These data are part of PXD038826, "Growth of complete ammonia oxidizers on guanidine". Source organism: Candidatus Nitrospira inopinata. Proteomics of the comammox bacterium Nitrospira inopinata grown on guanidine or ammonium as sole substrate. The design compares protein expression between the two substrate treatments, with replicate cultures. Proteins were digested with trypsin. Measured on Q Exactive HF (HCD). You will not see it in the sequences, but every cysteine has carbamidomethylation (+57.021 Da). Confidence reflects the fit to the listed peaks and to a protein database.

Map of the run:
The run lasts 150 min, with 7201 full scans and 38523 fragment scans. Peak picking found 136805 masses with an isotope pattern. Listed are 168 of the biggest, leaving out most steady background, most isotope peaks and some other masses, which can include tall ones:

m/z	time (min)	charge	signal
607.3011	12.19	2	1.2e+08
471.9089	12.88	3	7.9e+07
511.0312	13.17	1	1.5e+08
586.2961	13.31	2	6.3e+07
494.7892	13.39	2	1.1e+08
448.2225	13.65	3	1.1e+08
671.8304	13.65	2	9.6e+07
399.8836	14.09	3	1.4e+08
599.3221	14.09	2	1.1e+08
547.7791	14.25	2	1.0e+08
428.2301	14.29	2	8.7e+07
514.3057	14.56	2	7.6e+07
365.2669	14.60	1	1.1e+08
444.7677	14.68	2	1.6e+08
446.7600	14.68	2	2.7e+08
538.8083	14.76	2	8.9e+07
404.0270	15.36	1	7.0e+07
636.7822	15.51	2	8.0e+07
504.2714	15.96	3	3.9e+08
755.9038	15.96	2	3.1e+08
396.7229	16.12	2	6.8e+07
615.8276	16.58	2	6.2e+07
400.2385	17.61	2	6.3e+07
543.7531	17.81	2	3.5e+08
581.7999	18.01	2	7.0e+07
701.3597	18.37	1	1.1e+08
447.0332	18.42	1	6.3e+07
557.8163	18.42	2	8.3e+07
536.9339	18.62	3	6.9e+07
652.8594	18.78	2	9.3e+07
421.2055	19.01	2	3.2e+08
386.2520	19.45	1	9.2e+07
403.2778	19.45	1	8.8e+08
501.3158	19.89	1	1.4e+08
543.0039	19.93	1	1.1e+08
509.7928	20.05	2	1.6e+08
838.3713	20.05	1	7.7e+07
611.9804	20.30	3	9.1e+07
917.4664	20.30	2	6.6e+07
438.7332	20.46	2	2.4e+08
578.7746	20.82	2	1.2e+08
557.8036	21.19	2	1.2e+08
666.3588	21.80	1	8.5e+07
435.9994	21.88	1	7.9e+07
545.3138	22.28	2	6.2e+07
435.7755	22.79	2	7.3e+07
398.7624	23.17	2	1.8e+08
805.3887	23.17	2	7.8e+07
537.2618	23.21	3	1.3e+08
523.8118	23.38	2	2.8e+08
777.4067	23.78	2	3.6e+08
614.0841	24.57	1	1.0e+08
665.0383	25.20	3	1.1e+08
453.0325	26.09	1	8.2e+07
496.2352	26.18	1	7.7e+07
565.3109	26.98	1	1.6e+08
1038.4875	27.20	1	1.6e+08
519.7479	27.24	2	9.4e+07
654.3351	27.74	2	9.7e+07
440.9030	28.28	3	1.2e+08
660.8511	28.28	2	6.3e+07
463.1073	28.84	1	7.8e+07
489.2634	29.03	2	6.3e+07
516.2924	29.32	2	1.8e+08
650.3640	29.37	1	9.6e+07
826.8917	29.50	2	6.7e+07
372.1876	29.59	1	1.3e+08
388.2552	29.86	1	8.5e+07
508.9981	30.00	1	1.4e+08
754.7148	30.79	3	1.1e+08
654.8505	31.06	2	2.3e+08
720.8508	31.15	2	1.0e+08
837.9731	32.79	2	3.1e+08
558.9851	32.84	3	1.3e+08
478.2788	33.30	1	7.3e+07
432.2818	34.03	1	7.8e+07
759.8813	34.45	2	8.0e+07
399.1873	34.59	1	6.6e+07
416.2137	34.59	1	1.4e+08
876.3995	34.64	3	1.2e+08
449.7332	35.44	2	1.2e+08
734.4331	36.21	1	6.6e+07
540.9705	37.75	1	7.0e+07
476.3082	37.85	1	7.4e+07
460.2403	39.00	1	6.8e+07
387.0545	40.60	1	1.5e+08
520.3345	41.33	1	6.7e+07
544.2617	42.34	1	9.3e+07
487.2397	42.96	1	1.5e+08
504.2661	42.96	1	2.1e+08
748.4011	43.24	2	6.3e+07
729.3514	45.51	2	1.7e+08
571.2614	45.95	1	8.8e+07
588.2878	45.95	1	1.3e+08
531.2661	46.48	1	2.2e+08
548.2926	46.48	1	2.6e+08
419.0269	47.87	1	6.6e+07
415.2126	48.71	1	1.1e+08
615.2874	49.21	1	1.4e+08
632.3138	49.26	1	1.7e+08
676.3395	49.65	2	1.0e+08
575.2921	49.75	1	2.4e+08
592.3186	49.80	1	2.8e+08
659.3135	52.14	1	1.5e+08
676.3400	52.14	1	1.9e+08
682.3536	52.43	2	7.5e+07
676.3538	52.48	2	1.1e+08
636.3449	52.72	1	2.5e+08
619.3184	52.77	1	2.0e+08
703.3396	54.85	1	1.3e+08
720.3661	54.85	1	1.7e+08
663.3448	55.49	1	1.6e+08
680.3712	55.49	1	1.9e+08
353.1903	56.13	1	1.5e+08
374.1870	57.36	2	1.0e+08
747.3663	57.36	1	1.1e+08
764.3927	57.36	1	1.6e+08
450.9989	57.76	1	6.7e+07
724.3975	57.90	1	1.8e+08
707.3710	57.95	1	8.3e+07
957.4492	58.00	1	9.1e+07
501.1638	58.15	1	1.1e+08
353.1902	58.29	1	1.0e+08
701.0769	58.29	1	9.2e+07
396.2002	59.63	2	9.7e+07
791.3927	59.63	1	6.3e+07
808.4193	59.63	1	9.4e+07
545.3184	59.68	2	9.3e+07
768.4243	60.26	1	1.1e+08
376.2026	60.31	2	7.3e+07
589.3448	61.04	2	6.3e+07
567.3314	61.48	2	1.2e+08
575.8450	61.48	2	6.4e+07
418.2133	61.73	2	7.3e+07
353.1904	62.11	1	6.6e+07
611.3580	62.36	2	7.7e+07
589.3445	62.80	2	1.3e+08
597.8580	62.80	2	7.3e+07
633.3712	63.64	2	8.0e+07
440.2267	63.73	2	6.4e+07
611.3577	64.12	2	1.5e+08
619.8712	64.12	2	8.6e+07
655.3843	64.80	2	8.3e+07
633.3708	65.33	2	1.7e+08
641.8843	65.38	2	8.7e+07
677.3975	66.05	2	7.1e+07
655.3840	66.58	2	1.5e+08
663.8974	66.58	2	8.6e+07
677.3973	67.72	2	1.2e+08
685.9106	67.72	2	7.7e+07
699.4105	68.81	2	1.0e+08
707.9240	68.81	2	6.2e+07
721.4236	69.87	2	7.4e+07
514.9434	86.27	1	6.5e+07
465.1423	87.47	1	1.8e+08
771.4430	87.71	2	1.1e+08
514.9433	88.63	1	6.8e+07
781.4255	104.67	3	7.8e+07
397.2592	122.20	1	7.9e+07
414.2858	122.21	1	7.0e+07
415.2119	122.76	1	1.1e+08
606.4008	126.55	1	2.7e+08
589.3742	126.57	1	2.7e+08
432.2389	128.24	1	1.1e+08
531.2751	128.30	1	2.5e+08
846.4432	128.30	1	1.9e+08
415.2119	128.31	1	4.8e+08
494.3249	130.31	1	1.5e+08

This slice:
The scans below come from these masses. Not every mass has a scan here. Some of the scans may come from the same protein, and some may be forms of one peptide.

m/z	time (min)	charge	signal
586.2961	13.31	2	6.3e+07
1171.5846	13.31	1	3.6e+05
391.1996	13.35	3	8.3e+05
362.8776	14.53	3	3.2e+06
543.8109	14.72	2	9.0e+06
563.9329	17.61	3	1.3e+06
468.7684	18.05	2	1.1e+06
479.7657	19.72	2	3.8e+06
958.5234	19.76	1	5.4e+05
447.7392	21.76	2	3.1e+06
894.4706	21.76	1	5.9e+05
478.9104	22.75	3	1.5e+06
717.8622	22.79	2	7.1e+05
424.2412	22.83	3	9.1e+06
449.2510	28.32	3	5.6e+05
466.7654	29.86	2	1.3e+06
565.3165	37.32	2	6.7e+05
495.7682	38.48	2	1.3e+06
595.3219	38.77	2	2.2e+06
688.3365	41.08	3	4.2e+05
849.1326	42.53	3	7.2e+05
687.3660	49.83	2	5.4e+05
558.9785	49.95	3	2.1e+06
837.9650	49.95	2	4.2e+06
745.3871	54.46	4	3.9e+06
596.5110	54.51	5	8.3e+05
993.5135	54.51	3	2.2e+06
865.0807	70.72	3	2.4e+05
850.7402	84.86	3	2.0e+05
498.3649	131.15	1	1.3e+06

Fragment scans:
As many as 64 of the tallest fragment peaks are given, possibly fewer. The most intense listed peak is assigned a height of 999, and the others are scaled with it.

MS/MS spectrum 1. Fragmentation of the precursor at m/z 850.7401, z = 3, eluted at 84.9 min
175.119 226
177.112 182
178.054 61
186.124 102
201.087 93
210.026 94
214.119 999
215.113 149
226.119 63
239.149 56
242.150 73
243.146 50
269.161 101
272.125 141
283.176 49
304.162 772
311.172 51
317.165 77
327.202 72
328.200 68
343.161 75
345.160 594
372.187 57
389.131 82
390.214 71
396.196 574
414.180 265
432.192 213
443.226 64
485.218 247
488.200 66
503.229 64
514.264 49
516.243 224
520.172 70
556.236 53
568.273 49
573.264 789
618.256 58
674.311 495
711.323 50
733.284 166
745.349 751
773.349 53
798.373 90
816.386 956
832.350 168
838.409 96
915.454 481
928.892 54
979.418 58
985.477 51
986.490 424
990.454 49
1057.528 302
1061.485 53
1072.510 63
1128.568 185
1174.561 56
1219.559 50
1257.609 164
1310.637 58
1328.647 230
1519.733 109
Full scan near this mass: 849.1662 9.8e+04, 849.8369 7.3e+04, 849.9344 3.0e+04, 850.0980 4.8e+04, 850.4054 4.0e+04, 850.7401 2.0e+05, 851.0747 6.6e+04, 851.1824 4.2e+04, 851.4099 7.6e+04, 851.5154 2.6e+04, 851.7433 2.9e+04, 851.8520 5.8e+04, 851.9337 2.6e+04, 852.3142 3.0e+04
Peak assignments: 175.12 (y1) | 201.09 (internal AE) | 214.12 (internal AAA) | 242.15 (internal AAV) | 272.13 (internal AEA) | 304.16 (y2) | 343.16 (internal AEAA) | 389.13 (internal SADD) | 516.24 (y4) | 556.24 (y5-NH3) | 573.26 (y5) | 674.31 (y6) | 745.35 (y7) | 798.37 (y8-H2O) | 816.39 (y8) | 915.45 (y9) | 986.49 (y10) | 1057.53 (y11) | 1072.51 (y22-H2O++) | 1128.57 (y12) | 1257.61 (y13) | 1310.64 (y14-H2O) | 1328.65 (y14)
Possible sequences:
  SGLMSADDVFAKAEAAAVAATGPDER: 90%

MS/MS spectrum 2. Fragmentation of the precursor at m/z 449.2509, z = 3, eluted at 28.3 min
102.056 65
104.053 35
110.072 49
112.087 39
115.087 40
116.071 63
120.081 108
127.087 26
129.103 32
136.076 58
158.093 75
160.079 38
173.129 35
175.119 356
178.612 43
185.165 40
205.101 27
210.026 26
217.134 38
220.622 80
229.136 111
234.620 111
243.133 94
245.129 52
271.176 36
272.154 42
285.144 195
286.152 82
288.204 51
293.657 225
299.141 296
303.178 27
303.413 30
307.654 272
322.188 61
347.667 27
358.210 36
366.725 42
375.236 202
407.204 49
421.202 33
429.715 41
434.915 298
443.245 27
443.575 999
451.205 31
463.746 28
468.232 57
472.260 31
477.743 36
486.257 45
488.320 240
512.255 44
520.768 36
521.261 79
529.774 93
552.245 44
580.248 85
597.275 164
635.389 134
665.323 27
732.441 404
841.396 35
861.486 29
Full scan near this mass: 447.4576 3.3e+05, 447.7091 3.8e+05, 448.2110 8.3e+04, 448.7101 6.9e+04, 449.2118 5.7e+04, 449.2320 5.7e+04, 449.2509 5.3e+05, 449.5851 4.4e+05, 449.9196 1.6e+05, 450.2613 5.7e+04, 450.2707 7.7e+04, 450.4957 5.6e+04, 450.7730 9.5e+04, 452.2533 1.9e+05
Peak assignments: 102.06 (imm E) | 112.09 (imm R-NH3) | 120.08 (imm F) | 158.09 (y1-NH3) | 175.12 (y1) | 178.61 (b2++) | 217.13 (internal PF-CO) | 234.62 (b3-NH3++) | 243.13 (b3++) | 245.13 (internal PF) | 271.18 (y2-NH3) | 286.15 (internal RE) | 288.20 (y2) | 299.14 (b4-NH3++) | 307.65 (b4++) | 347.67 (b5-NH3++) | 358.21 (y3-NH3) | 366.73 (y6++) | 375.24 (y3) | 421.20 (b6-NH3++) | 429.72 (b6++) | 443.25 (precursor-H2O+++) | 443.58 (precursor-NH3+++) | 468.23 (b3-NH3) | 477.74 (b7-NH3++) | 486.26 (b7++) | 488.32 (y4) | 520.77 (b8-H2O++) | 521.26 (b8-NH3++) | 529.77 (b8++) | 597.28 (b4-NH3) | 635.39 (y5) | 732.44 (y6) | 841.40 (b6-NH3) | 861.49 (y7)
Possible sequences:
  (carb)-RREEPFLSLR: 85%

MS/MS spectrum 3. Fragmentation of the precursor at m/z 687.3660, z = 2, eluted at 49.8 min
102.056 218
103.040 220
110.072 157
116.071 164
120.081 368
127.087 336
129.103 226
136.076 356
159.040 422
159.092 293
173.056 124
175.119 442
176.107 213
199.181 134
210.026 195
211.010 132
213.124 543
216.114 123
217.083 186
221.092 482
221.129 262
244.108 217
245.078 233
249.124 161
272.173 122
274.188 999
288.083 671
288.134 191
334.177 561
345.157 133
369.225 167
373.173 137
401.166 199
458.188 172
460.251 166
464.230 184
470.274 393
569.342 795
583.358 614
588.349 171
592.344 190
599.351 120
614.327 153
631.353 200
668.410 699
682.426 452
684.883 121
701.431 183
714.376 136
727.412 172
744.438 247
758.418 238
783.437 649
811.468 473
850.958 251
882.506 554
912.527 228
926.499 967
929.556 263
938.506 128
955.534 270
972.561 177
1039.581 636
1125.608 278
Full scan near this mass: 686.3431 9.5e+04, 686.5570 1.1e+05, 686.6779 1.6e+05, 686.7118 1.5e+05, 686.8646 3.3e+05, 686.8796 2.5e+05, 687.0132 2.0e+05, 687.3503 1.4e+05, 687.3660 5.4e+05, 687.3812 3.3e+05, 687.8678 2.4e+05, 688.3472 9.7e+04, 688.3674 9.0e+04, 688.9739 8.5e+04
Peak assignments: 120.08 (imm F) | 159.09 (imm W) | 175.12 (y1) | 221.13 (a2) | 249.12 (b2) | 272.17 (y2) | 288.13 (b3-H2O) | 345.16 (internal TGW) | 569.34 (y5) | 668.41 (y6) | 783.44 (y7) | 882.51 (y8) | 1125.61 (y10)
Possible sequences:
  FTGWVDVPLSPR: 99%

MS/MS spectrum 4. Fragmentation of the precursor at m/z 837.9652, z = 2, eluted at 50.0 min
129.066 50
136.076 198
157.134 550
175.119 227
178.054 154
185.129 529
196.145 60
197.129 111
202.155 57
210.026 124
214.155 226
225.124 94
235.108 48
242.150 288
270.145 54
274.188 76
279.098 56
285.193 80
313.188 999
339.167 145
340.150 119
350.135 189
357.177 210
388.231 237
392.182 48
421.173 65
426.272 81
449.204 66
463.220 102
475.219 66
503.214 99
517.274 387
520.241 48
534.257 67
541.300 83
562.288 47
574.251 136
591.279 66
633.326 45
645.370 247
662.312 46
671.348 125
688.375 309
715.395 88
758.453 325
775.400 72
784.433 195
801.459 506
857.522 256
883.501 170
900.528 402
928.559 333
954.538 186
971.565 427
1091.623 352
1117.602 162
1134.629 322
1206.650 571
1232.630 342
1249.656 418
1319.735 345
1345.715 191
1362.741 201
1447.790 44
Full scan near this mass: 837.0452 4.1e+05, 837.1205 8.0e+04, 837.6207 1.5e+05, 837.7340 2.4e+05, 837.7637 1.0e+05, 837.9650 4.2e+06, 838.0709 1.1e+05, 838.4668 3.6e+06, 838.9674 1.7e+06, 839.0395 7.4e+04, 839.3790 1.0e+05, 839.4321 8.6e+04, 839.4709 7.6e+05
Peak assignments: 136.08 (imm Y) | 157.13 (a2) | 175.12 (y1) | 185.13 (b2) | 214.16 (internal LQ-CO) | 235.11 (internal YA) | 242.15 (internal LQ) | 274.19 (y2) | 279.10 (internal DY) | 285.19 (a3) | 313.19 (b3) | 350.14 (internal DYA) | 357.18 (internal QID) | 388.23 (y3) | 392.18 (internal IDY) | 426.27 (b4) | 449.20 (internal DYAV) | 463.22 (internal IDYA) | 517.27 (y4) | 520.24 (internal QIDY) | 541.30 (b5) | 671.35 (y5-NH3) | 688.38 (y5) | 775.40 (b7) | 784.43 (y6-NH3) | 801.46 (y6) | 883.50 (y7-NH3) | 900.53 (y7) | 954.54 (y8-NH3) | 971.57 (y8) | 1117.60 (y9-NH3) | 1134.63 (y9) | 1232.63 (y10-NH3) | 1249.66 (y10) | 1345.72 (y11-NH3) | 1362.74 (y11)
Possible sequences:
  ALQIDYAVLK(carb)ENVR: 90%

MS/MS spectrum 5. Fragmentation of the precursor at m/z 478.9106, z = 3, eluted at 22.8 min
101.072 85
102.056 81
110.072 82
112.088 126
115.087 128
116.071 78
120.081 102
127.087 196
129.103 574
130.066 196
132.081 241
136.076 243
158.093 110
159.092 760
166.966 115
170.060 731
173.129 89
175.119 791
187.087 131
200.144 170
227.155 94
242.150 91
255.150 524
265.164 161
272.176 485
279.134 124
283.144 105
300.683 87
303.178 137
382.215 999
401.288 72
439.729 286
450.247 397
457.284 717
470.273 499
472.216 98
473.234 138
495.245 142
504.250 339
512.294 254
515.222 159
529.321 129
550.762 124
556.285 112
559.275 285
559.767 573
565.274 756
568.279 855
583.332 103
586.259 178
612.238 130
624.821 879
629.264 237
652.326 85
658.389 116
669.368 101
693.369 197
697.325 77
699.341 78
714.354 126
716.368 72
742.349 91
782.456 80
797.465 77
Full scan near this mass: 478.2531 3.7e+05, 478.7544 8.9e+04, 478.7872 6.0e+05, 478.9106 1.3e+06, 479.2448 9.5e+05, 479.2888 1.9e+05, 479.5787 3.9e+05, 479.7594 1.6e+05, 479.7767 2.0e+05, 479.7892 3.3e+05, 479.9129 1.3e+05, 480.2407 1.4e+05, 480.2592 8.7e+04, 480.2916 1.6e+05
Peak assignments: 101.07 (imm Q) | 102.06 (imm E) | 112.09 (imm R-NH3) | 136.08 (imm Y) | 158.09 (y1-NH3) | 159.09 (imm W) | 175.12 (y1) | 242.15 (internal LQ) | 265.16 (y4++) | 272.18 (a2) | 300.68 (y5++) | 382.22 (y6++) | 439.73 (y7++) | 473.23 (precursor-NH3+++) | 495.25 (y8-H2O++) | 504.25 (y8++) | 512.29 (y4-NH3) | 529.32 (y4) | 559.28 (y9-H2O++) | 559.77 (y9-NH3++) | 568.28 (y9++) | 583.33 (y5-NH3) | 624.82 (y10++)
Possible sequences:
  WLQEDYAPTRR: 99%

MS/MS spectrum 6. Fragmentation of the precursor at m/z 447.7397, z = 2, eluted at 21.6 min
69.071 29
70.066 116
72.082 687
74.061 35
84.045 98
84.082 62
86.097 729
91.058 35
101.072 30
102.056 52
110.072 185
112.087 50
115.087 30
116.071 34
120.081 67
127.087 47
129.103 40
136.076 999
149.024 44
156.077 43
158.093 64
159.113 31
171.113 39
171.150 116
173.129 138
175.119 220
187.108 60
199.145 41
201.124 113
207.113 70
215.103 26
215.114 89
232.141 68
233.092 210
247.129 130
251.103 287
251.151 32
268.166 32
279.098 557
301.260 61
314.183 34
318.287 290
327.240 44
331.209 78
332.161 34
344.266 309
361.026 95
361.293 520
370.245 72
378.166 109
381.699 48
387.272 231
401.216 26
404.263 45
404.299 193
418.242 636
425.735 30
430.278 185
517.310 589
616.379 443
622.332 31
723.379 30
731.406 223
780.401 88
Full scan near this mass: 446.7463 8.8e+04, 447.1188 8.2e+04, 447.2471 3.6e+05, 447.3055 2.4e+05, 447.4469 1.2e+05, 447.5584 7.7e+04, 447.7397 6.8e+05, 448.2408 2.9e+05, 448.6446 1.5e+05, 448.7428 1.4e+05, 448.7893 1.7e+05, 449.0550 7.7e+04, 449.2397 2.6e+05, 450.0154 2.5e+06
Peak assignments: 72.08 (imm V) | 112.09 (imm R-NH3) | 136.08 (imm Y) | 158.09 (y1-NH3) | 159.11 (internal VS-CO) | 171.15 (internal VV-CO) | 175.12 (y1) | 187.11 (internal VS) | 199.15 (internal VV) | 215.10 (internal DV) | 215.11 (y2-NH3) | 232.14 (y2) | 251.10 (a2) | 279.10 (b2) | 314.18 (y3-NH3) | 331.21 (y3) | 378.17 (b3) | 401.22 (y4-NH3) | 418.24 (y4) | 517.31 (y5) | 616.38 (y6) | 731.41 (y7)
Possible sequences:
  YDVVSVGR: 99%

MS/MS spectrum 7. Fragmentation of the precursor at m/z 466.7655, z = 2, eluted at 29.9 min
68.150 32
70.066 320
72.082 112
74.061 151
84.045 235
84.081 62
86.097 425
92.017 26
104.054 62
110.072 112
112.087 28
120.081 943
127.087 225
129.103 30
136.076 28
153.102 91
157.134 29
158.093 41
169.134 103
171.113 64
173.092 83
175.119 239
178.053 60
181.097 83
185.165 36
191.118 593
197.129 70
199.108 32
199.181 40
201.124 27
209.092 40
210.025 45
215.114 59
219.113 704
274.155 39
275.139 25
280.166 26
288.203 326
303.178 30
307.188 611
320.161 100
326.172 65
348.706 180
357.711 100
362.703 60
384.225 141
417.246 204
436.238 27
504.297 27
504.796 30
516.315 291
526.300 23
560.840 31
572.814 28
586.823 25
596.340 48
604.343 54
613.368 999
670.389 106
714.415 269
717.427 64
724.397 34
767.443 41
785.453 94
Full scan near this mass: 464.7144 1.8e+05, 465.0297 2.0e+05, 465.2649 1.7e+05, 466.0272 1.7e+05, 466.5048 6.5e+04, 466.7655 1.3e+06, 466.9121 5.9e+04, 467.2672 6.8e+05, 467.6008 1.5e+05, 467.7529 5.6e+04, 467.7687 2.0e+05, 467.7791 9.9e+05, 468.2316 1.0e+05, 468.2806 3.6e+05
Peak assignments: 70.07 (imm P) | 72.08 (imm V) | 74.06 (imm T) | 84.05 (imm E-H2O) | 86.10 (imm L/I) | 112.09 (imm R-NH3) | 120.08 (imm F) | 158.09 (y1-NH3) | 169.13 (internal PV-CO) | 171.11 (internal TP-CO) | 173.09 (internal AT) | 175.12 (y1) | 181.10 (internal TP-H2O) | 191.12 (a2) | 197.13 (internal PV) | 199.11 (internal TP) | 219.11 (b2) | 288.20 (y2) | 307.19 (y5++) | 320.16 (b3) | 326.17 (internal PVE) | 348.71 (y6-H2O++) | 357.71 (y6++) | 384.23 (y7-H2O++) | 417.25 (y3) | 516.32 (y4) | 596.34 (y5-NH3) | 613.37 (y5) | 714.42 (y6) | 767.44 (y7-H2O) | 785.45 (y7)
Possible sequences:
  FATPVELR: 99%

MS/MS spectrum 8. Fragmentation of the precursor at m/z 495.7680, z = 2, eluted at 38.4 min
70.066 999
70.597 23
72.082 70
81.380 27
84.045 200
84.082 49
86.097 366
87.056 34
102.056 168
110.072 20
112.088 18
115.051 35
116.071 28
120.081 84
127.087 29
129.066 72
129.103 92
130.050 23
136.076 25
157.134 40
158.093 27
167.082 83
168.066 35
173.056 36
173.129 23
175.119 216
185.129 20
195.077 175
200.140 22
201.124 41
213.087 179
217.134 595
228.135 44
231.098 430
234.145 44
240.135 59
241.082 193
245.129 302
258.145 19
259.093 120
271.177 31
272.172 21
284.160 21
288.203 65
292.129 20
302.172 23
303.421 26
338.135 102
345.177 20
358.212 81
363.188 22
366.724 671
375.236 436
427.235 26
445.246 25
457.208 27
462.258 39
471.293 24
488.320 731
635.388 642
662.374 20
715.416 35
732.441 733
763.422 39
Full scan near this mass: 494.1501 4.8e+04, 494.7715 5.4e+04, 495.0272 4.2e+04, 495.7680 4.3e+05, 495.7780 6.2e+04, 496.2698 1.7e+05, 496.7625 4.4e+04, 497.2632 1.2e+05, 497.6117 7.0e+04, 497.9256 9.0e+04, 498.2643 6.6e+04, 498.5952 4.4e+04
Relative to scan 2, the neutral mass is about 355.21 Da lighter. The peaks in common include that scan's y1, y2, y3, y4, y5, y6 and y6++.
Peak assignments: 70.07 (imm P) | 84.05 (imm E-H2O) | 86.10 (imm L/I) | 102.06 (a1) | 112.09 (imm R-NH3) | 120.08 (imm F) | 158.09 (y1-NH3) | 173.13 (internal LS-CO) | 175.12 (y1) | 201.12 (internal LS) | 217.13 (internal PF-CO) | 231.10 (a2) | 241.08 (b2-H2O) | 245.13 (internal PF) | 259.09 (b2) | 271.18 (y2-NH3) | 288.20 (y2) | 338.14 (b3-H2O) | 358.21 (y3-NH3) | 366.72 (y6++) | 375.24 (y3) | 445.25 (internal PFLS) | 471.29 (y4-NH3) | 488.32 (y4) | 635.39 (y5) | 715.42 (y6-NH3) | 732.44 (y6)
Possible sequences:
  EEPFLSLR: 99%

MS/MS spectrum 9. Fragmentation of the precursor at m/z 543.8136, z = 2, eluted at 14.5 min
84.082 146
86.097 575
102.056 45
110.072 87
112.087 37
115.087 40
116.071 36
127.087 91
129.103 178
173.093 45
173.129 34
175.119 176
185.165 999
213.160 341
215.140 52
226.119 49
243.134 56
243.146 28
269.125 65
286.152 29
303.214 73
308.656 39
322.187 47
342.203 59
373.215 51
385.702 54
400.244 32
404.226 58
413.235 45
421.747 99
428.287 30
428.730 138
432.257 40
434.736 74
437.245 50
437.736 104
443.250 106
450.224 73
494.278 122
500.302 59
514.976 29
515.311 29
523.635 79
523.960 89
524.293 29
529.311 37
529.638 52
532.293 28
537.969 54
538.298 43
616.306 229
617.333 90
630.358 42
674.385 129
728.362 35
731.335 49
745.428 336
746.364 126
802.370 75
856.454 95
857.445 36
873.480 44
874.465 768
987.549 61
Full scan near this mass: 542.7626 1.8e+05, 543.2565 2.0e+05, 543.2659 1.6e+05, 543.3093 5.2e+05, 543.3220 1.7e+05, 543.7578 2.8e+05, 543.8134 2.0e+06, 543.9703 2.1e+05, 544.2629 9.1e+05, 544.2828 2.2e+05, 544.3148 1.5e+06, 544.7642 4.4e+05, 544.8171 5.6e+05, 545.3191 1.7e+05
Peak assignments: 84.08 (imm K-NH3) | 86.10 (imm L/I) | 102.06 (imm E) | 112.09 (imm R-NH3) | 129.10 (y1-H2O) | 185.17 (a2) | 213.16 (b2) | 215.14 (internal IE-CO) | 243.13 (internal IE) | 286.15 (internal ER) | 303.21 (y2) | 342.20 (b3) | 373.22 (y6++) | 428.73 (y7-H2O++) | 432.26 (y3) | 437.74 (y7++) | 494.28 (y8++) | 674.39 (y5) | 745.43 (y6) | 856.45 (y7-H2O) | 857.45 (y7-NH3) | 874.47 (y7) | 987.55 (y8)
Possible sequences:
  VIEAELERK: 99%

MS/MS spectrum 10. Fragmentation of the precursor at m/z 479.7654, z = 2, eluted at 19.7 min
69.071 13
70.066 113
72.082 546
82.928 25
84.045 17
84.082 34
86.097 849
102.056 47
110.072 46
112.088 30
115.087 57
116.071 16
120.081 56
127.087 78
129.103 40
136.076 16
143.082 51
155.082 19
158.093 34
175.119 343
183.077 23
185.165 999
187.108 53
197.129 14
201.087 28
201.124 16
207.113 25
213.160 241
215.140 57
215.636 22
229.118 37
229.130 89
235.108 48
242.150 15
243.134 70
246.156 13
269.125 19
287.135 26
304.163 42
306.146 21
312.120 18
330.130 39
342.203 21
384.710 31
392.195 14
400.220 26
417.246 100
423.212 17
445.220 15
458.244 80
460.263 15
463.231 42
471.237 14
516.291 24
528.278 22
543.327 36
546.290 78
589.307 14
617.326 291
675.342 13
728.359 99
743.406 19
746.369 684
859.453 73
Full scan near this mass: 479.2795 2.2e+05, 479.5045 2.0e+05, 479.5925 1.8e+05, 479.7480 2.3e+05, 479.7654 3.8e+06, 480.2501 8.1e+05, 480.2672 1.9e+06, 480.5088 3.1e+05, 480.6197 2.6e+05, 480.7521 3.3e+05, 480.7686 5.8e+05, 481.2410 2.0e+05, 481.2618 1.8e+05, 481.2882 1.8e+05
Against scan 9, the neutral mass is about 128.10 Da lighter. Shared peaks include scan 9's b2 and b3. Moved by the same mass: scan 9's y2 to 175.12 (y1 here), y3 to 304.16 (y2 here), y5 to 546.29 (y4 here), y6 to 617.33 (y5 here), y7 to 746.37 (y6 here).
Peak assignments: 72.08 (imm V) | 84.05 (imm E-H2O) | 86.10 (imm L/I) | 102.06 (imm E) | 112.09 (imm R-NH3) | 158.09 (y1-NH3) | 175.12 (y1) | 183.08 (internal EA-H2O) | 185.17 (a2) | 201.09 (internal EA) | 213.16 (b2) | 215.14 (internal IE-CO) | 243.13 (internal IE) | 287.14 (y2-NH3) | 304.16 (y2) | 312.12 (internal EAE-H2O) | 330.13 (internal EAE) | 342.20 (b3) | 400.22 (y3-NH3) | 417.25 (y3) | 528.28 (y4-H2O) | 546.29 (y4) | 617.33 (y5) | 728.36 (y6-H2O) | 746.37 (y6) | 859.45 (y7)
Possible sequences:
  VIEAELER: 99%

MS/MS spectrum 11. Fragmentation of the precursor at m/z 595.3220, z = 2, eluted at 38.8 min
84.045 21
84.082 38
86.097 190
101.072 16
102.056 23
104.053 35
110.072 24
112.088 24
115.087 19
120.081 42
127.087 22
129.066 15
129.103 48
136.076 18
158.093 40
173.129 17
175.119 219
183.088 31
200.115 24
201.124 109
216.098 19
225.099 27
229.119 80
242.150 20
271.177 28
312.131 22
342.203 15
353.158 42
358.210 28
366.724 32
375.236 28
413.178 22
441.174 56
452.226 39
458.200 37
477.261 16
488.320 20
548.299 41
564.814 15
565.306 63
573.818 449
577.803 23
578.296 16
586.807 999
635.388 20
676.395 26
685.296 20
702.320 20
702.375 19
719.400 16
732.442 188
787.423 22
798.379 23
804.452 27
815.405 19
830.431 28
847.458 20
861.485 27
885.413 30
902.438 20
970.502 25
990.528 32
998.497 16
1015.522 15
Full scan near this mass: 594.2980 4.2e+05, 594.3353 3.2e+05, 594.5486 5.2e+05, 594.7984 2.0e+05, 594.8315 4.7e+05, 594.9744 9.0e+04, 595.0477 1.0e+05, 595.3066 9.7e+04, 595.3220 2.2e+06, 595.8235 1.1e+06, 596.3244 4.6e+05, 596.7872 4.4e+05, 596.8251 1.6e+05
Compared with scan 2, this peptide measures about 156.10 Da lighter. The peaks in common include that scan's y1, y3, y4, y5, y6, y6++ and y7.
Peak assignments: 84.05 (imm E-H2O) | 86.10 (imm L/I) | 102.06 (imm E) | 112.09 (imm R-NH3) | 120.08 (imm F) | 158.09 (y1-NH3) | 173.13 (internal LS-CO) | 175.12 (y1) | 200.12 (b1) | 201.12 (internal LS) | 271.18 (y2-NH3) | 312.13 (b2-NH3) | 358.21 (y3-NH3) | 366.72 (y6++) | 375.24 (y3) | 441.17 (b3-NH3) | 458.20 (b3) | 488.32 (y4) | 586.81 (precursor-NH3++) | 635.39 (y5) | 685.30 (b5-NH3) | 702.32 (b5) | 732.44 (y6) | 798.38 (b6-NH3) | 815.41 (b6) | 861.49 (y7) | 885.41 (b7-NH3) | 902.44 (b7) | 990.53 (y8) | 998.50 (b8-NH3) | 1015.52 (b8)
Possible sequences:
  (carb)-REEPFLSLR: 85%

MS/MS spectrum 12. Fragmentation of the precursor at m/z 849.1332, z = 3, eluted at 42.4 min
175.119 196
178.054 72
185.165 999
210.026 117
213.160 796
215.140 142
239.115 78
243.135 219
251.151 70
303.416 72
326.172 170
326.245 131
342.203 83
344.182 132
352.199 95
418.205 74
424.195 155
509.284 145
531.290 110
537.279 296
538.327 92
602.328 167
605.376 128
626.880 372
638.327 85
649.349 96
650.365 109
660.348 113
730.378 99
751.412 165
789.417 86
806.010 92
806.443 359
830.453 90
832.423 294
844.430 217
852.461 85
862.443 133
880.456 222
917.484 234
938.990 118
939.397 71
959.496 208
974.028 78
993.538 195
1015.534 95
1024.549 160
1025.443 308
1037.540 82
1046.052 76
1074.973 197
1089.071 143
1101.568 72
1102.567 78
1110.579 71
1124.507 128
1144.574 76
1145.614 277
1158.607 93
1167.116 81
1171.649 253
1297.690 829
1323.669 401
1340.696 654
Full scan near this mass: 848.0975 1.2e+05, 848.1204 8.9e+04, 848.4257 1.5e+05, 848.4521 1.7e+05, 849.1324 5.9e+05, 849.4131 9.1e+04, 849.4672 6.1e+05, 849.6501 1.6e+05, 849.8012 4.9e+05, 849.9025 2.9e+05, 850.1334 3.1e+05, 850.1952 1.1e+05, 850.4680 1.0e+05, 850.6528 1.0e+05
Peak assignments: 175.12 (y1) | 185.17 (a2) | 213.16 (b2) | 326.17 (internal PVE) | 326.25 (b3) | 342.20 (internal VLE) | 344.18 (internal LET) | 352.20 (internal THI) | 418.21 (y3) | 424.20 (internal GQTH) | 531.29 (y4) | 538.33 (b5-H2O) | 602.33 (y5) | 844.43 (y7) | 938.99 (y16++) | 1015.53 (y8) | 1037.54 (y18-NH3++) | 1046.05 (y18++) | 1101.57 (y19-H2O++) | 1110.58 (y19++) | 1144.57 (y9) | 1158.61 (y20-NH3++) | 1167.12 (y20++) | 1323.67 (y11-NH3) | 1340.70 (y11)
Possible sequences:
  LVLETIGQTHIPVEK(carb)NQALNER: 75%

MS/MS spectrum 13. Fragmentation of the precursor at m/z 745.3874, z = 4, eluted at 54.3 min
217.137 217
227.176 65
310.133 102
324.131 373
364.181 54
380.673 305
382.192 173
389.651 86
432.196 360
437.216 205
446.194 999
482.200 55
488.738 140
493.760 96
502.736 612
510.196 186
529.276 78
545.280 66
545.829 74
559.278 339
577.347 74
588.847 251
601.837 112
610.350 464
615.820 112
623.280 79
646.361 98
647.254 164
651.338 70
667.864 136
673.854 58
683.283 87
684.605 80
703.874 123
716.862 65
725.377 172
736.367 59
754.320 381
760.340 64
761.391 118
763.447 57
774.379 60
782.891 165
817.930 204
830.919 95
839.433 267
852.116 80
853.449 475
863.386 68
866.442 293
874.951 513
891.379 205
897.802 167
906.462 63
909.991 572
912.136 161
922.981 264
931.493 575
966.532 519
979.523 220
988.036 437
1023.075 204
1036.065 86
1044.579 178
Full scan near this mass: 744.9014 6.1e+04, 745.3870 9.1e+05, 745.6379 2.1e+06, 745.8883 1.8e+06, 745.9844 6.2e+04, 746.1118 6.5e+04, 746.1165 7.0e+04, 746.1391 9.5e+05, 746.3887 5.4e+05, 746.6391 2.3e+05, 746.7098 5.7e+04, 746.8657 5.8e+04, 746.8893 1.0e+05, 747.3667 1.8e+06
Peak assignments: 217.14 (a2) | 227.18 (internal LL) | 364.18 (b3-H2O) | 382.19 (b3) | 446.19 (b8++) | 502.74 (b9++) | 545.83 (y9++) | 559.28 (b10++) | 577.35 (y5) | 601.84 (y10-NH3++) | 610.35 (y10++) | 615.82 (b11++) | 651.34 (b12++) | 667.86 (y11++) | 683.28 (b6) | 716.86 (y12-NH3++) | 725.38 (y12++) | 754.32 (b7) | 763.45 (y7) | 774.38 (y13-NH3++) | 782.89 (y13++) | 830.92 (y14-NH3++) | 839.43 (y14++) | 863.39 (a8) | 866.44 (y23+++) | 874.95 (y15++) | 891.38 (b8) | 912.14 (y24+++) | 922.98 (y16-NH3++) | 931.49 (y16++) | 979.52 (y17-NH3++) | 988.04 (y17++) | 1036.07 (y18-NH3++) | 1044.58 (y18++)
Possible sequences:
  LMHGDEAHLLLALDDDERK(carb)SVLAFAR: 90%

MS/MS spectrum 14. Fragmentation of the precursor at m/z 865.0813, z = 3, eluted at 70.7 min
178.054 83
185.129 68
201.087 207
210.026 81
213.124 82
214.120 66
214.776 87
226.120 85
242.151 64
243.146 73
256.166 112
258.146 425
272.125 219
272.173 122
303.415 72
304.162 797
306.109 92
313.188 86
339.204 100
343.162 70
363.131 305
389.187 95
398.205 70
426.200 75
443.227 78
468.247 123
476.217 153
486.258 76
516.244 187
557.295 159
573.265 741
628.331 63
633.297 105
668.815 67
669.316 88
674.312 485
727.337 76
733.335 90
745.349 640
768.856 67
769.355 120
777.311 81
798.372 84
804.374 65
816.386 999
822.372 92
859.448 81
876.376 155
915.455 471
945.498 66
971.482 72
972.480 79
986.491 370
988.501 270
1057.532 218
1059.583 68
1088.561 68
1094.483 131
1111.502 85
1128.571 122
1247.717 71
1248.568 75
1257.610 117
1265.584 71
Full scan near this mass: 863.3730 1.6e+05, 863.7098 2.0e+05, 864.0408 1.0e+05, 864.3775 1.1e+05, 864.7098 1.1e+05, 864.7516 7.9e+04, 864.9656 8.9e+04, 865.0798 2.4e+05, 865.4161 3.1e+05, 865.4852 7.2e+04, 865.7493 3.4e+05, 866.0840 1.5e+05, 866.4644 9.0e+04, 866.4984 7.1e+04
Against scan 1, this peptide measures about 43.02 Da heavier. Shared peaks include that scan's y6, y7, y8, y9, y10, y11, y12 and y13.
Peak assignments: 201.09 (internal AE) | 214.12 (internal AAA) | 242.15 (internal AAV) | 243.15 (internal AK(carb)) | 258.15 (b3) | 272.13 (internal AEA) | 304.16 (y2) | 313.19 (internal AAAV) | 343.16 (internal AEAA) | 389.19 (b4) | 443.23 (internal AK(carb)AE) | 476.22 (b5) | 516.24 (y4) | 573.27 (y5) | 633.30 (b12++) | 668.82 (b13++) | 669.32 (b13++ iso1) | 674.31 (y6) | 727.34 (y7-H2O) | 733.34 (b14++) | 745.35 (y7) | 768.86 (b15++) | 769.36 (b15++ iso1) | 777.31 (b8) | 798.37 (y8-H2O) | 804.37 (b16++) | 816.39 (y8) | 876.38 (b9) | 915.46 (y9) | 986.49 (y10) | 1057.53 (y11) | 1094.48 (b11) | 1128.57 (y12) | 1248.57 (b12-NH3) | 1257.61 (y13) | 1265.58 (b12)
Possible sequences:
  SGLMSADDVFAK(carb)AEAAAVAATGPDER: 90%

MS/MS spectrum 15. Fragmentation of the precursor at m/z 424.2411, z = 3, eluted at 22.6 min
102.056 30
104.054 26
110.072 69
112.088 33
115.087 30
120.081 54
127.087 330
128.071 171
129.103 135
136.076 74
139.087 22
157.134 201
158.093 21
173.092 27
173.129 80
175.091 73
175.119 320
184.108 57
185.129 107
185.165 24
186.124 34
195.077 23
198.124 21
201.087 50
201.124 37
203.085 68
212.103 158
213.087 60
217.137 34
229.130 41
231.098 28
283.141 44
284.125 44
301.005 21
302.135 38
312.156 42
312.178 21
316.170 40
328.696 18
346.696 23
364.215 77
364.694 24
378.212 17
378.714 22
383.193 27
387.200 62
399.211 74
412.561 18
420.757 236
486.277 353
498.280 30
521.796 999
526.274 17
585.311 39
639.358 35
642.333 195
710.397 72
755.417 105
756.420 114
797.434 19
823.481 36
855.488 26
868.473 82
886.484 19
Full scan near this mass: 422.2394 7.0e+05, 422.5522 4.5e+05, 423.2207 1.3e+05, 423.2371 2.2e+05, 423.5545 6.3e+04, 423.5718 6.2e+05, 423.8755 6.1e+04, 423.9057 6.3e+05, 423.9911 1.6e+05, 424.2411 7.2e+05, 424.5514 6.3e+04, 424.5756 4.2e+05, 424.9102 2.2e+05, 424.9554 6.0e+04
Peak assignments: 102.06 (imm E) | 110.07 (imm H) | 112.09 (imm R-NH3) | 157.13 (a2) | 158.09 (y1-NH3) | 175.12 (y1) | 185.13 (b2) | 284.13 (internal AET-H2O) | 302.14 (internal AET) | 312.18 (y2) | 378.21 (y7++) | 378.71 (y7++ iso1) | 399.21 (y3) | 498.28 (y4) | 585.31 (y5) | 642.33 (y6) | 755.42 (y7) | 756.42 (y7 iso1)
Possible sequences:
  LAETVLGSVSHR via the M+2 peak: 99%

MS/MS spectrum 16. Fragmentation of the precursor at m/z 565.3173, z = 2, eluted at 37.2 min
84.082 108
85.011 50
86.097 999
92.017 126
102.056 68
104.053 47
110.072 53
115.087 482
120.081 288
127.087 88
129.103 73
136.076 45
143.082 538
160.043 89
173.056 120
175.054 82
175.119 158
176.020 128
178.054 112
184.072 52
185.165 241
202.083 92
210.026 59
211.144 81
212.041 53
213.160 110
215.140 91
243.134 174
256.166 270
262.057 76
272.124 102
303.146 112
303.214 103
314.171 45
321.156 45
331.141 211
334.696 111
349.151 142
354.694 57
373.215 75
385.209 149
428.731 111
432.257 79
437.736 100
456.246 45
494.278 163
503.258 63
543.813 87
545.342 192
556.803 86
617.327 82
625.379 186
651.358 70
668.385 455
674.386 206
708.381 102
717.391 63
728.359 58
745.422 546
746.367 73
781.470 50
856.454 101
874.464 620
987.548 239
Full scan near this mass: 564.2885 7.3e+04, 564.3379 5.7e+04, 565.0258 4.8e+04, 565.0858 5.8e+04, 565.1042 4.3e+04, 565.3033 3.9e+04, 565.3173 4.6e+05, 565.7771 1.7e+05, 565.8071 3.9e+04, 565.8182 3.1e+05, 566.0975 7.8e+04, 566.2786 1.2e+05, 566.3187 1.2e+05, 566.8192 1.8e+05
Relative to scan 9, the neutral mass is about 43.01 Da heavier. The peaks in common include that scan's y3, y5, y6, y6++, y7, y7++, y8 and y8++. Moved by the same mass: scan 9's b2 to 256.17, b3 to 385.21.
Peak assignments: 84.08 (imm K-NH3) | 86.10 (imm L/I) | 102.06 (imm E) | 115.09 (a1) | 129.10 (y1-H2O) | 143.08 (b1) | 215.14 (internal IE-CO) | 243.13 (internal IE) | 256.17 (b2) | 303.21 (y2) | 314.17 (internal IEA) | 373.22 (y6++) | 385.21 (b3) | 428.73 (y7-H2O++) | 432.26 (y3) | 437.74 (y7++) | 456.25 (b4) | 494.28 (y8++) | 545.34 (y4) | 556.80 (precursor-NH3++) | 674.39 (y5) | 745.42 (y6) | 856.45 (y7-H2O) | 874.46 (y7) | 987.55 (y8)
Possible sequences:
  (carb)-VIEAELERK: 85%

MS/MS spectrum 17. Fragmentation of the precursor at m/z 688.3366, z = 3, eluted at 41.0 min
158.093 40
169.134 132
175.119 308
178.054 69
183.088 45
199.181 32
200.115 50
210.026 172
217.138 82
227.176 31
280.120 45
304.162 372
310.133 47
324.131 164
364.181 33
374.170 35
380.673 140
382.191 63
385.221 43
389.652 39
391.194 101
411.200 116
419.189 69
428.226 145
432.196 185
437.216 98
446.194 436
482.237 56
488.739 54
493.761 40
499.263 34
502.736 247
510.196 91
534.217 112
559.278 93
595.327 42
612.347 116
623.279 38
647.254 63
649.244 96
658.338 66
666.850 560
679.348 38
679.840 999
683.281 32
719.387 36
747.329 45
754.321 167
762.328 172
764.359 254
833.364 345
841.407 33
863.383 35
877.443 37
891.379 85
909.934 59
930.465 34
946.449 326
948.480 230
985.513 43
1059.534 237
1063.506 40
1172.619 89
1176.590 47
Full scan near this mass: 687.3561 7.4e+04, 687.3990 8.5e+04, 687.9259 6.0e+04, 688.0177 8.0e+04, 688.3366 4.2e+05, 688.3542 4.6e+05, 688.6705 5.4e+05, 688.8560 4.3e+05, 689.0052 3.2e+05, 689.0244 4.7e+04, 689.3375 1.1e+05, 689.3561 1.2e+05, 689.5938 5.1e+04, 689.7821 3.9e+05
Relative to scan 13, the neutral mass is about 915.53 Da lighter. The peaks in common include that scan's b3, b6, b7, b8, b8++, b9++ and b10++.
Peak assignments: 158.09 (y1-NH3) | 175.12 (y1) | 199.18 (internal LL-CO) | 217.14 (a2) | 227.18 (internal LL) | 304.16 (y2) | 364.18 (b3-H2O) | 382.19 (b3) | 419.19 (y3) | 446.19 (b8++) | 502.74 (b9++) | 534.22 (y4) | 559.28 (b10++) | 649.24 (y5) | 683.28 (b6) | 754.32 (b7) | 762.33 (y6) | 833.36 (y7) | 841.41 (y15++) | 863.38 (a8) | 891.38 (b8) | 909.93 (y16++) | 946.45 (y8) | 1059.53 (y9) | 1172.62 (y10)
Possible sequences:
  LMHGDEAHLLLALDDDER: 99%

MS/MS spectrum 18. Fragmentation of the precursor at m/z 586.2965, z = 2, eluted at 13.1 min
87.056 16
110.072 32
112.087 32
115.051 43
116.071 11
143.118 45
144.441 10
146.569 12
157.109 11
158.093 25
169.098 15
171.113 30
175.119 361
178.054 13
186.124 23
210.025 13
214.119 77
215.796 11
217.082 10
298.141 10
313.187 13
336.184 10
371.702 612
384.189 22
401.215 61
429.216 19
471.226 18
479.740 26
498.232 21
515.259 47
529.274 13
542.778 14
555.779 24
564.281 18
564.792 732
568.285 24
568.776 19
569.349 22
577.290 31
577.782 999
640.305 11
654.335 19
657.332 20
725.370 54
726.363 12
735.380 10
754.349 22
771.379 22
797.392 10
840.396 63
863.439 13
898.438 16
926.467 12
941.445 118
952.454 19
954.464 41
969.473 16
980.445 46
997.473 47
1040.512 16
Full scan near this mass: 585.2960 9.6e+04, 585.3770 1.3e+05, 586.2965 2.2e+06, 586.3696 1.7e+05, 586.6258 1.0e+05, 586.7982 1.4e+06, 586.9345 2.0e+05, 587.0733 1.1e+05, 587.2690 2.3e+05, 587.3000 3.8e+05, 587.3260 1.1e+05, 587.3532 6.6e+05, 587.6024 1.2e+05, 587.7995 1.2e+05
Peak assignments: 87.06 (a1) | 112.09 (imm R-NH3) | 115.05 (b1) | 157.11 (y1-H2O) | 158.09 (y1-NH3) | 175.12 (y1) | 186.12 (a2) | 214.12 (b2) | 217.08 (internal TD) | 336.18 (y5++) | 371.70 (y6++) | 384.19 (y3-NH3) | 401.22 (y3) | 429.22 (y7++) | 471.23 (y8-NH3++) | 479.74 (y8++) | 498.23 (y4-NH3) | 515.26 (y4) | 529.27 (y9++) | 577.29 (precursor-H2O++) | 577.78 (precursor-NH3++) | 640.31 (b6-NH3) | 654.34 (y5-NH3) | 657.33 (b6) | 725.37 (y6-NH3) | 754.35 (b7-NH3) | 771.38 (b7) | 840.40 (y7-NH3) | 941.45 (y8-NH3) | 969.47 (a9) | 980.45 (b9-NH3) | 997.47 (b9) | 1040.51 (y9-NH3)
Possible sequences:
  (carb)-AVTDARNPER: 90%

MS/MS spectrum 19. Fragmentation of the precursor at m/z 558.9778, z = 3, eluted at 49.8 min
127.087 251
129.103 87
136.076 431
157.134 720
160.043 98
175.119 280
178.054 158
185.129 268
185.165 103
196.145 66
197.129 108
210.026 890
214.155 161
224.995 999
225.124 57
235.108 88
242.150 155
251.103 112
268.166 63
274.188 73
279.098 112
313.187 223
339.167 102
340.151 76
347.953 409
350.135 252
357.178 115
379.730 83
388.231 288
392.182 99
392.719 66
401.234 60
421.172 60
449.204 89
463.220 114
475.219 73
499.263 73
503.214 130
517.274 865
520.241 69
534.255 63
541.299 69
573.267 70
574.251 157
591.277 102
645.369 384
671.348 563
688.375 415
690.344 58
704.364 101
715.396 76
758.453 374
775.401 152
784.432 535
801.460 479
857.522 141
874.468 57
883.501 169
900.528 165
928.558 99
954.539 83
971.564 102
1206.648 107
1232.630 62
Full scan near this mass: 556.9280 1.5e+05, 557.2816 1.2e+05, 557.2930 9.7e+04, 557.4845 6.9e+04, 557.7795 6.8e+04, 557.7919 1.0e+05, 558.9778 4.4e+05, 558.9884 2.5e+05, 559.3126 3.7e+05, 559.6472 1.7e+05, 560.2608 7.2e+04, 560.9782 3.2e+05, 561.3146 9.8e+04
The same neutral mass as scan 4, at another charge and at about the same time. Shared peaks include that scan's y1, y2, y3, y4, y5, y6, y7 and y8.
Peak assignments: 136.08 (imm Y) | 157.13 (a2) | 175.12 (y1) | 185.13 (b2) | 214.16 (internal LQ-CO) | 235.11 (internal YA) | 242.15 (internal LQ) | 251.10 (internal DY-CO) | 274.19 (y2) | 279.10 (internal DY) | 313.19 (b3) | 350.14 (internal DYA) | 357.18 (internal QID) | 388.23 (y3) | 392.18 (internal IDY) | 392.72 (y6-NH3++) | 401.23 (y6++) | 449.20 (internal DYAV) | 463.22 (internal IDYA) | 499.26 (y4-H2O) | 517.27 (y4) | 520.24 (internal QIDY) | 541.30 (b5) | 671.35 (y5-NH3) | 688.38 (y5) | 704.36 (b6) | 775.40 (b7) | 784.43 (y6-NH3) | 801.46 (y6) | 874.47 (b8) | 883.50 (y7-NH3) | 900.53 (y7) | 954.54 (y8-NH3) | 971.56 (y8) | 1232.63 (y10-NH3)
Possible sequences:
  ALQIDYAVLK(carb)ENVR: 90%

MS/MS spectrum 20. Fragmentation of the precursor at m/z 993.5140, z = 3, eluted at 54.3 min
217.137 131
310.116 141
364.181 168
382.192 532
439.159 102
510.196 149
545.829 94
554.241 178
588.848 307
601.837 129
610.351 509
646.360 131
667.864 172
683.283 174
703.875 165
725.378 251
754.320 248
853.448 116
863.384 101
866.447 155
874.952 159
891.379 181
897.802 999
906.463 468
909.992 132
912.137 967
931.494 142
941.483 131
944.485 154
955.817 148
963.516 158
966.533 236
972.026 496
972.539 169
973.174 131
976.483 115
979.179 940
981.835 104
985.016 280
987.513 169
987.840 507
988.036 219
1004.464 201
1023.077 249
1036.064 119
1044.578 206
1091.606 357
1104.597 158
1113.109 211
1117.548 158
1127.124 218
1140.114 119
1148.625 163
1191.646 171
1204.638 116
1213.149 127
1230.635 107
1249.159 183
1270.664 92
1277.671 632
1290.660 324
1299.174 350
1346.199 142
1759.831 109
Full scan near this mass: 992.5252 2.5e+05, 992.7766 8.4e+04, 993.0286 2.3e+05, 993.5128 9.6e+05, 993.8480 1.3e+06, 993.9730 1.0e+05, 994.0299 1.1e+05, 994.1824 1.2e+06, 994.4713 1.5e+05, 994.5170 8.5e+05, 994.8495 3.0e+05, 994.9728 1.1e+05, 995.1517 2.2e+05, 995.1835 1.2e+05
The same neutral mass as scan 13, at another charge and at about the same time. Recurring here: that scan's y11++, y12++, y15++, y16++, y17++, y18++, y23+++ and y24+++.
Peak assignments: 217.14 (a2) | 310.12 (internal HGD) | 364.18 (b3-H2O) | 382.19 (b3) | 439.16 (internal HGDE) | 545.83 (y9++) | 554.24 (b5) | 601.84 (y10-NH3++) | 610.35 (y10++) | 667.86 (y11++) | 683.28 (b6) | 725.38 (y12++) | 754.32 (b7) | 863.38 (a8) | 866.45 (y23+++) | 874.95 (y15++) | 891.38 (b8) | 912.14 (y24+++) | 931.49 (y16++) | 955.82 (y25+++) | 987.51 (precursor-H2O+++) | 987.84 (precursor-NH3+++) | 988.04 (y17++) | 1004.46 (b9) | 1036.06 (y18-NH3++) | 1044.58 (y18++) | 1104.60 (y19-NH3++) | 1113.11 (y19++) | 1117.55 (b10) | 1140.11 (y20-NH3++) | 1148.63 (y20++) | 1204.64 (y21-NH3++) | 1213.15 (y21++) | 1230.64 (b11) | 1270.66 (y22++) | 1290.66 (y23-NH3++) | 1299.17 (y23++) | 1759.83 (b16)
Possible sequences:
  LMHGDEAHLLLALDDDERK(carb)SVLAFAR: 90%

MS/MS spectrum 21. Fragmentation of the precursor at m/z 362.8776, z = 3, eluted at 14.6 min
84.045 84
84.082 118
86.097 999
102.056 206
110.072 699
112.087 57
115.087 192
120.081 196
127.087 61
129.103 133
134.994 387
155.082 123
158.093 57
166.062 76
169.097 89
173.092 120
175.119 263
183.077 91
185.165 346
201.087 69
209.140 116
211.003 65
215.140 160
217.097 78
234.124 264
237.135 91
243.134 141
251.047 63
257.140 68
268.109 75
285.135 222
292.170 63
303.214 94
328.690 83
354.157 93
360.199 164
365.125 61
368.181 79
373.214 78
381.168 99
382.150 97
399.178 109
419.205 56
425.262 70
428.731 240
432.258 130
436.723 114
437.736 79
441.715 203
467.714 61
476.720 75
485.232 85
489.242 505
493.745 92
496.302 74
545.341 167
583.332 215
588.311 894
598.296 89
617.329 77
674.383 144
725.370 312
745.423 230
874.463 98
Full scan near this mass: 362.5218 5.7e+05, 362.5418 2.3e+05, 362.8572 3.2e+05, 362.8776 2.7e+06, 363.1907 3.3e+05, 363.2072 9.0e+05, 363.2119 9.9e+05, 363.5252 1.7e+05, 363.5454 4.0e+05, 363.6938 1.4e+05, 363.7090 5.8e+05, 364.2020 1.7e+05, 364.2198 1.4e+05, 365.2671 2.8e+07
Same neutral mass as scan 9, at another charge and at about the same time. Recurring here: that scan's y2, y3, y5, y6, y6++, y7 and y7++.
Peak assignments: 84.05 (imm E-H2O) | 84.08 (imm K-NH3) | 86.10 (imm L/I) | 102.06 (imm E) | 112.09 (imm R-NH3) | 129.10 (y1-H2O) | 185.17 (a2) | 303.21 (y2) | 328.69 (y5-H2O++) | 373.21 (y6++) | 428.73 (y7-H2O++) | 432.26 (y3) | 437.74 (y7++) | 545.34 (y4) | 674.38 (y5) | 745.42 (y6) | 874.46 (y7)
Possible sequences:
  VIEAELERK: 99%
Probable second peptide in the scan: VNFHVENAR, charge 3, m/z 362.52; its peaks: 175.12 (y1) | 360.20 (y3) | 489.24 (y4) | 588.31 (y5) | 725.37 (y6)

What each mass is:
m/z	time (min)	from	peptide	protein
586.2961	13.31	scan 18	(carb)-AVTDARNPER	YokE-like PH domain-containing protein (A0A0S4KWS4)
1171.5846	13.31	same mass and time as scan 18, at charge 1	(carb)-AVTDARNPER	YokE-like PH domain-containing protein (A0A0S4KWS4)
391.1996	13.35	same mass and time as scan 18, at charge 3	(carb)-AVTDARNPER	YokE-like PH domain-containing protein (A0A0S4KWS4)
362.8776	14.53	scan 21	VIEAELERK	PepSY domain-containing protein (A0A0S4KNZ7)
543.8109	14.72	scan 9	VIEAELERK	PepSY domain-containing protein (A0A0S4KNZ7)
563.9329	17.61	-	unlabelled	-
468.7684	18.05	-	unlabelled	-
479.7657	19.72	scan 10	VIEAELER	PepSY domain-containing protein (A0A0S4KNZ7)
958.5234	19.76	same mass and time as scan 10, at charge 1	VIEAELER	PepSY domain-containing protein (A0A0S4KNZ7)
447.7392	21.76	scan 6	YDVVSVGR	YokE-like PH domain-containing protein (A0A0S4KWS4)
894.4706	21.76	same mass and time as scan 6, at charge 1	YDVVSVGR	YokE-like PH domain-containing protein (A0A0S4KWS4)
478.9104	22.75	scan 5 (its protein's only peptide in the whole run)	WLQEDYAPTRR	Solute-binding protein family 3/N-terminal domain-containing protein (A0A0S4KTJ5) (rests on one peptide)
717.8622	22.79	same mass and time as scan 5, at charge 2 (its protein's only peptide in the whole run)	WLQEDYAPTRR	Solute-binding protein family 3/N-terminal domain-containing protein (A0A0S4KTJ5) (rests on one peptide)
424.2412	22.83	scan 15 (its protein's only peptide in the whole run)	LAETVLGSVSHR via the M+2 peak	Putative Universal stress protein (A0A0S4KMD4) (rests on one peptide)
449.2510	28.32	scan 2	(carb)-RREEPFLSLR	YokE-like PH domain-containing protein (A0A0S4KWS4)
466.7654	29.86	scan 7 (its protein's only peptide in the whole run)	FATPVELR	Putative Universal stress protein (A0A0S4KMD4) (rests on one peptide)
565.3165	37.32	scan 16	(carb)-VIEAELERK	PepSY domain-containing protein (A0A0S4KNZ7)
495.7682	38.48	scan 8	EEPFLSLR	YokE-like PH domain-containing protein (A0A0S4KWS4)
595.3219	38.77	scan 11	(carb)-REEPFLSLR	YokE-like PH domain-containing protein (A0A0S4KWS4)
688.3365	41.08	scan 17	LMHGDEAHLLLALDDDER	YokE-like PH domain-containing protein (A0A0S4KWS4)
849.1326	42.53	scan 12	LVLETIGQTHIPVEK(carb)NQALNER (uncertain)	gpmA, if the peptide is right
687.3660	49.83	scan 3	FTGWVDVPLSPR	gpmA
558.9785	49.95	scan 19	ALQIDYAVLK(carb)ENVR	YokE-like PH domain-containing protein (A0A0S4KWS4)
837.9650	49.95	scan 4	ALQIDYAVLK(carb)ENVR	YokE-like PH domain-containing protein (A0A0S4KWS4)
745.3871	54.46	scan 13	LMHGDEAHLLLALDDDERK(carb)SVLAFAR	YokE-like PH domain-containing protein (A0A0S4KWS4)
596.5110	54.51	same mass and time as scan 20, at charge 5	LMHGDEAHLLLALDDDERK(carb)SVLAFAR	YokE-like PH domain-containing protein (A0A0S4KWS4)
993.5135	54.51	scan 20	LMHGDEAHLLLALDDDERK(carb)SVLAFAR	YokE-like PH domain-containing protein (A0A0S4KWS4)
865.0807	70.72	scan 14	SGLMSADDVFAK(carb)AEAAAVAATGPDER	YokE-like PH domain-containing protein (A0A0S4KWS4)
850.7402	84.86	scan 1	SGLMSADDVFAKAEAAAVAATGPDER	YokE-like PH domain-containing protein (A0A0S4KWS4)
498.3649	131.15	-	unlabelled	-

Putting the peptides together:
- Scans 1, 2, 4, 6, 8, 11, 13, 14, 17, 18, 19 and 20: 9 peptides of YokE-like PH domain-containing protein (NITINOP_1903, A0A0S4KWS4, Candidatus Nitrospira). These scans cover residues 2-41, 91-98 and 115-160 of its 160 residues.
- Scans 7 and 15: 2 peptides of Putative Universal stress protein (NITINOP_0612, A0A0S4KMD4, Candidatus Nitrospira). These scans cover residues 118-129 and 173-180 of its 285 residues.
- Scans 9, 10, 16 and 21: 2 peptides of PepSY domain-containing protein (NITINOP_0742, A0A0S4KNZ7, Candidatus Nitrospira). These scans cover residues 62-70 of its 116 residues.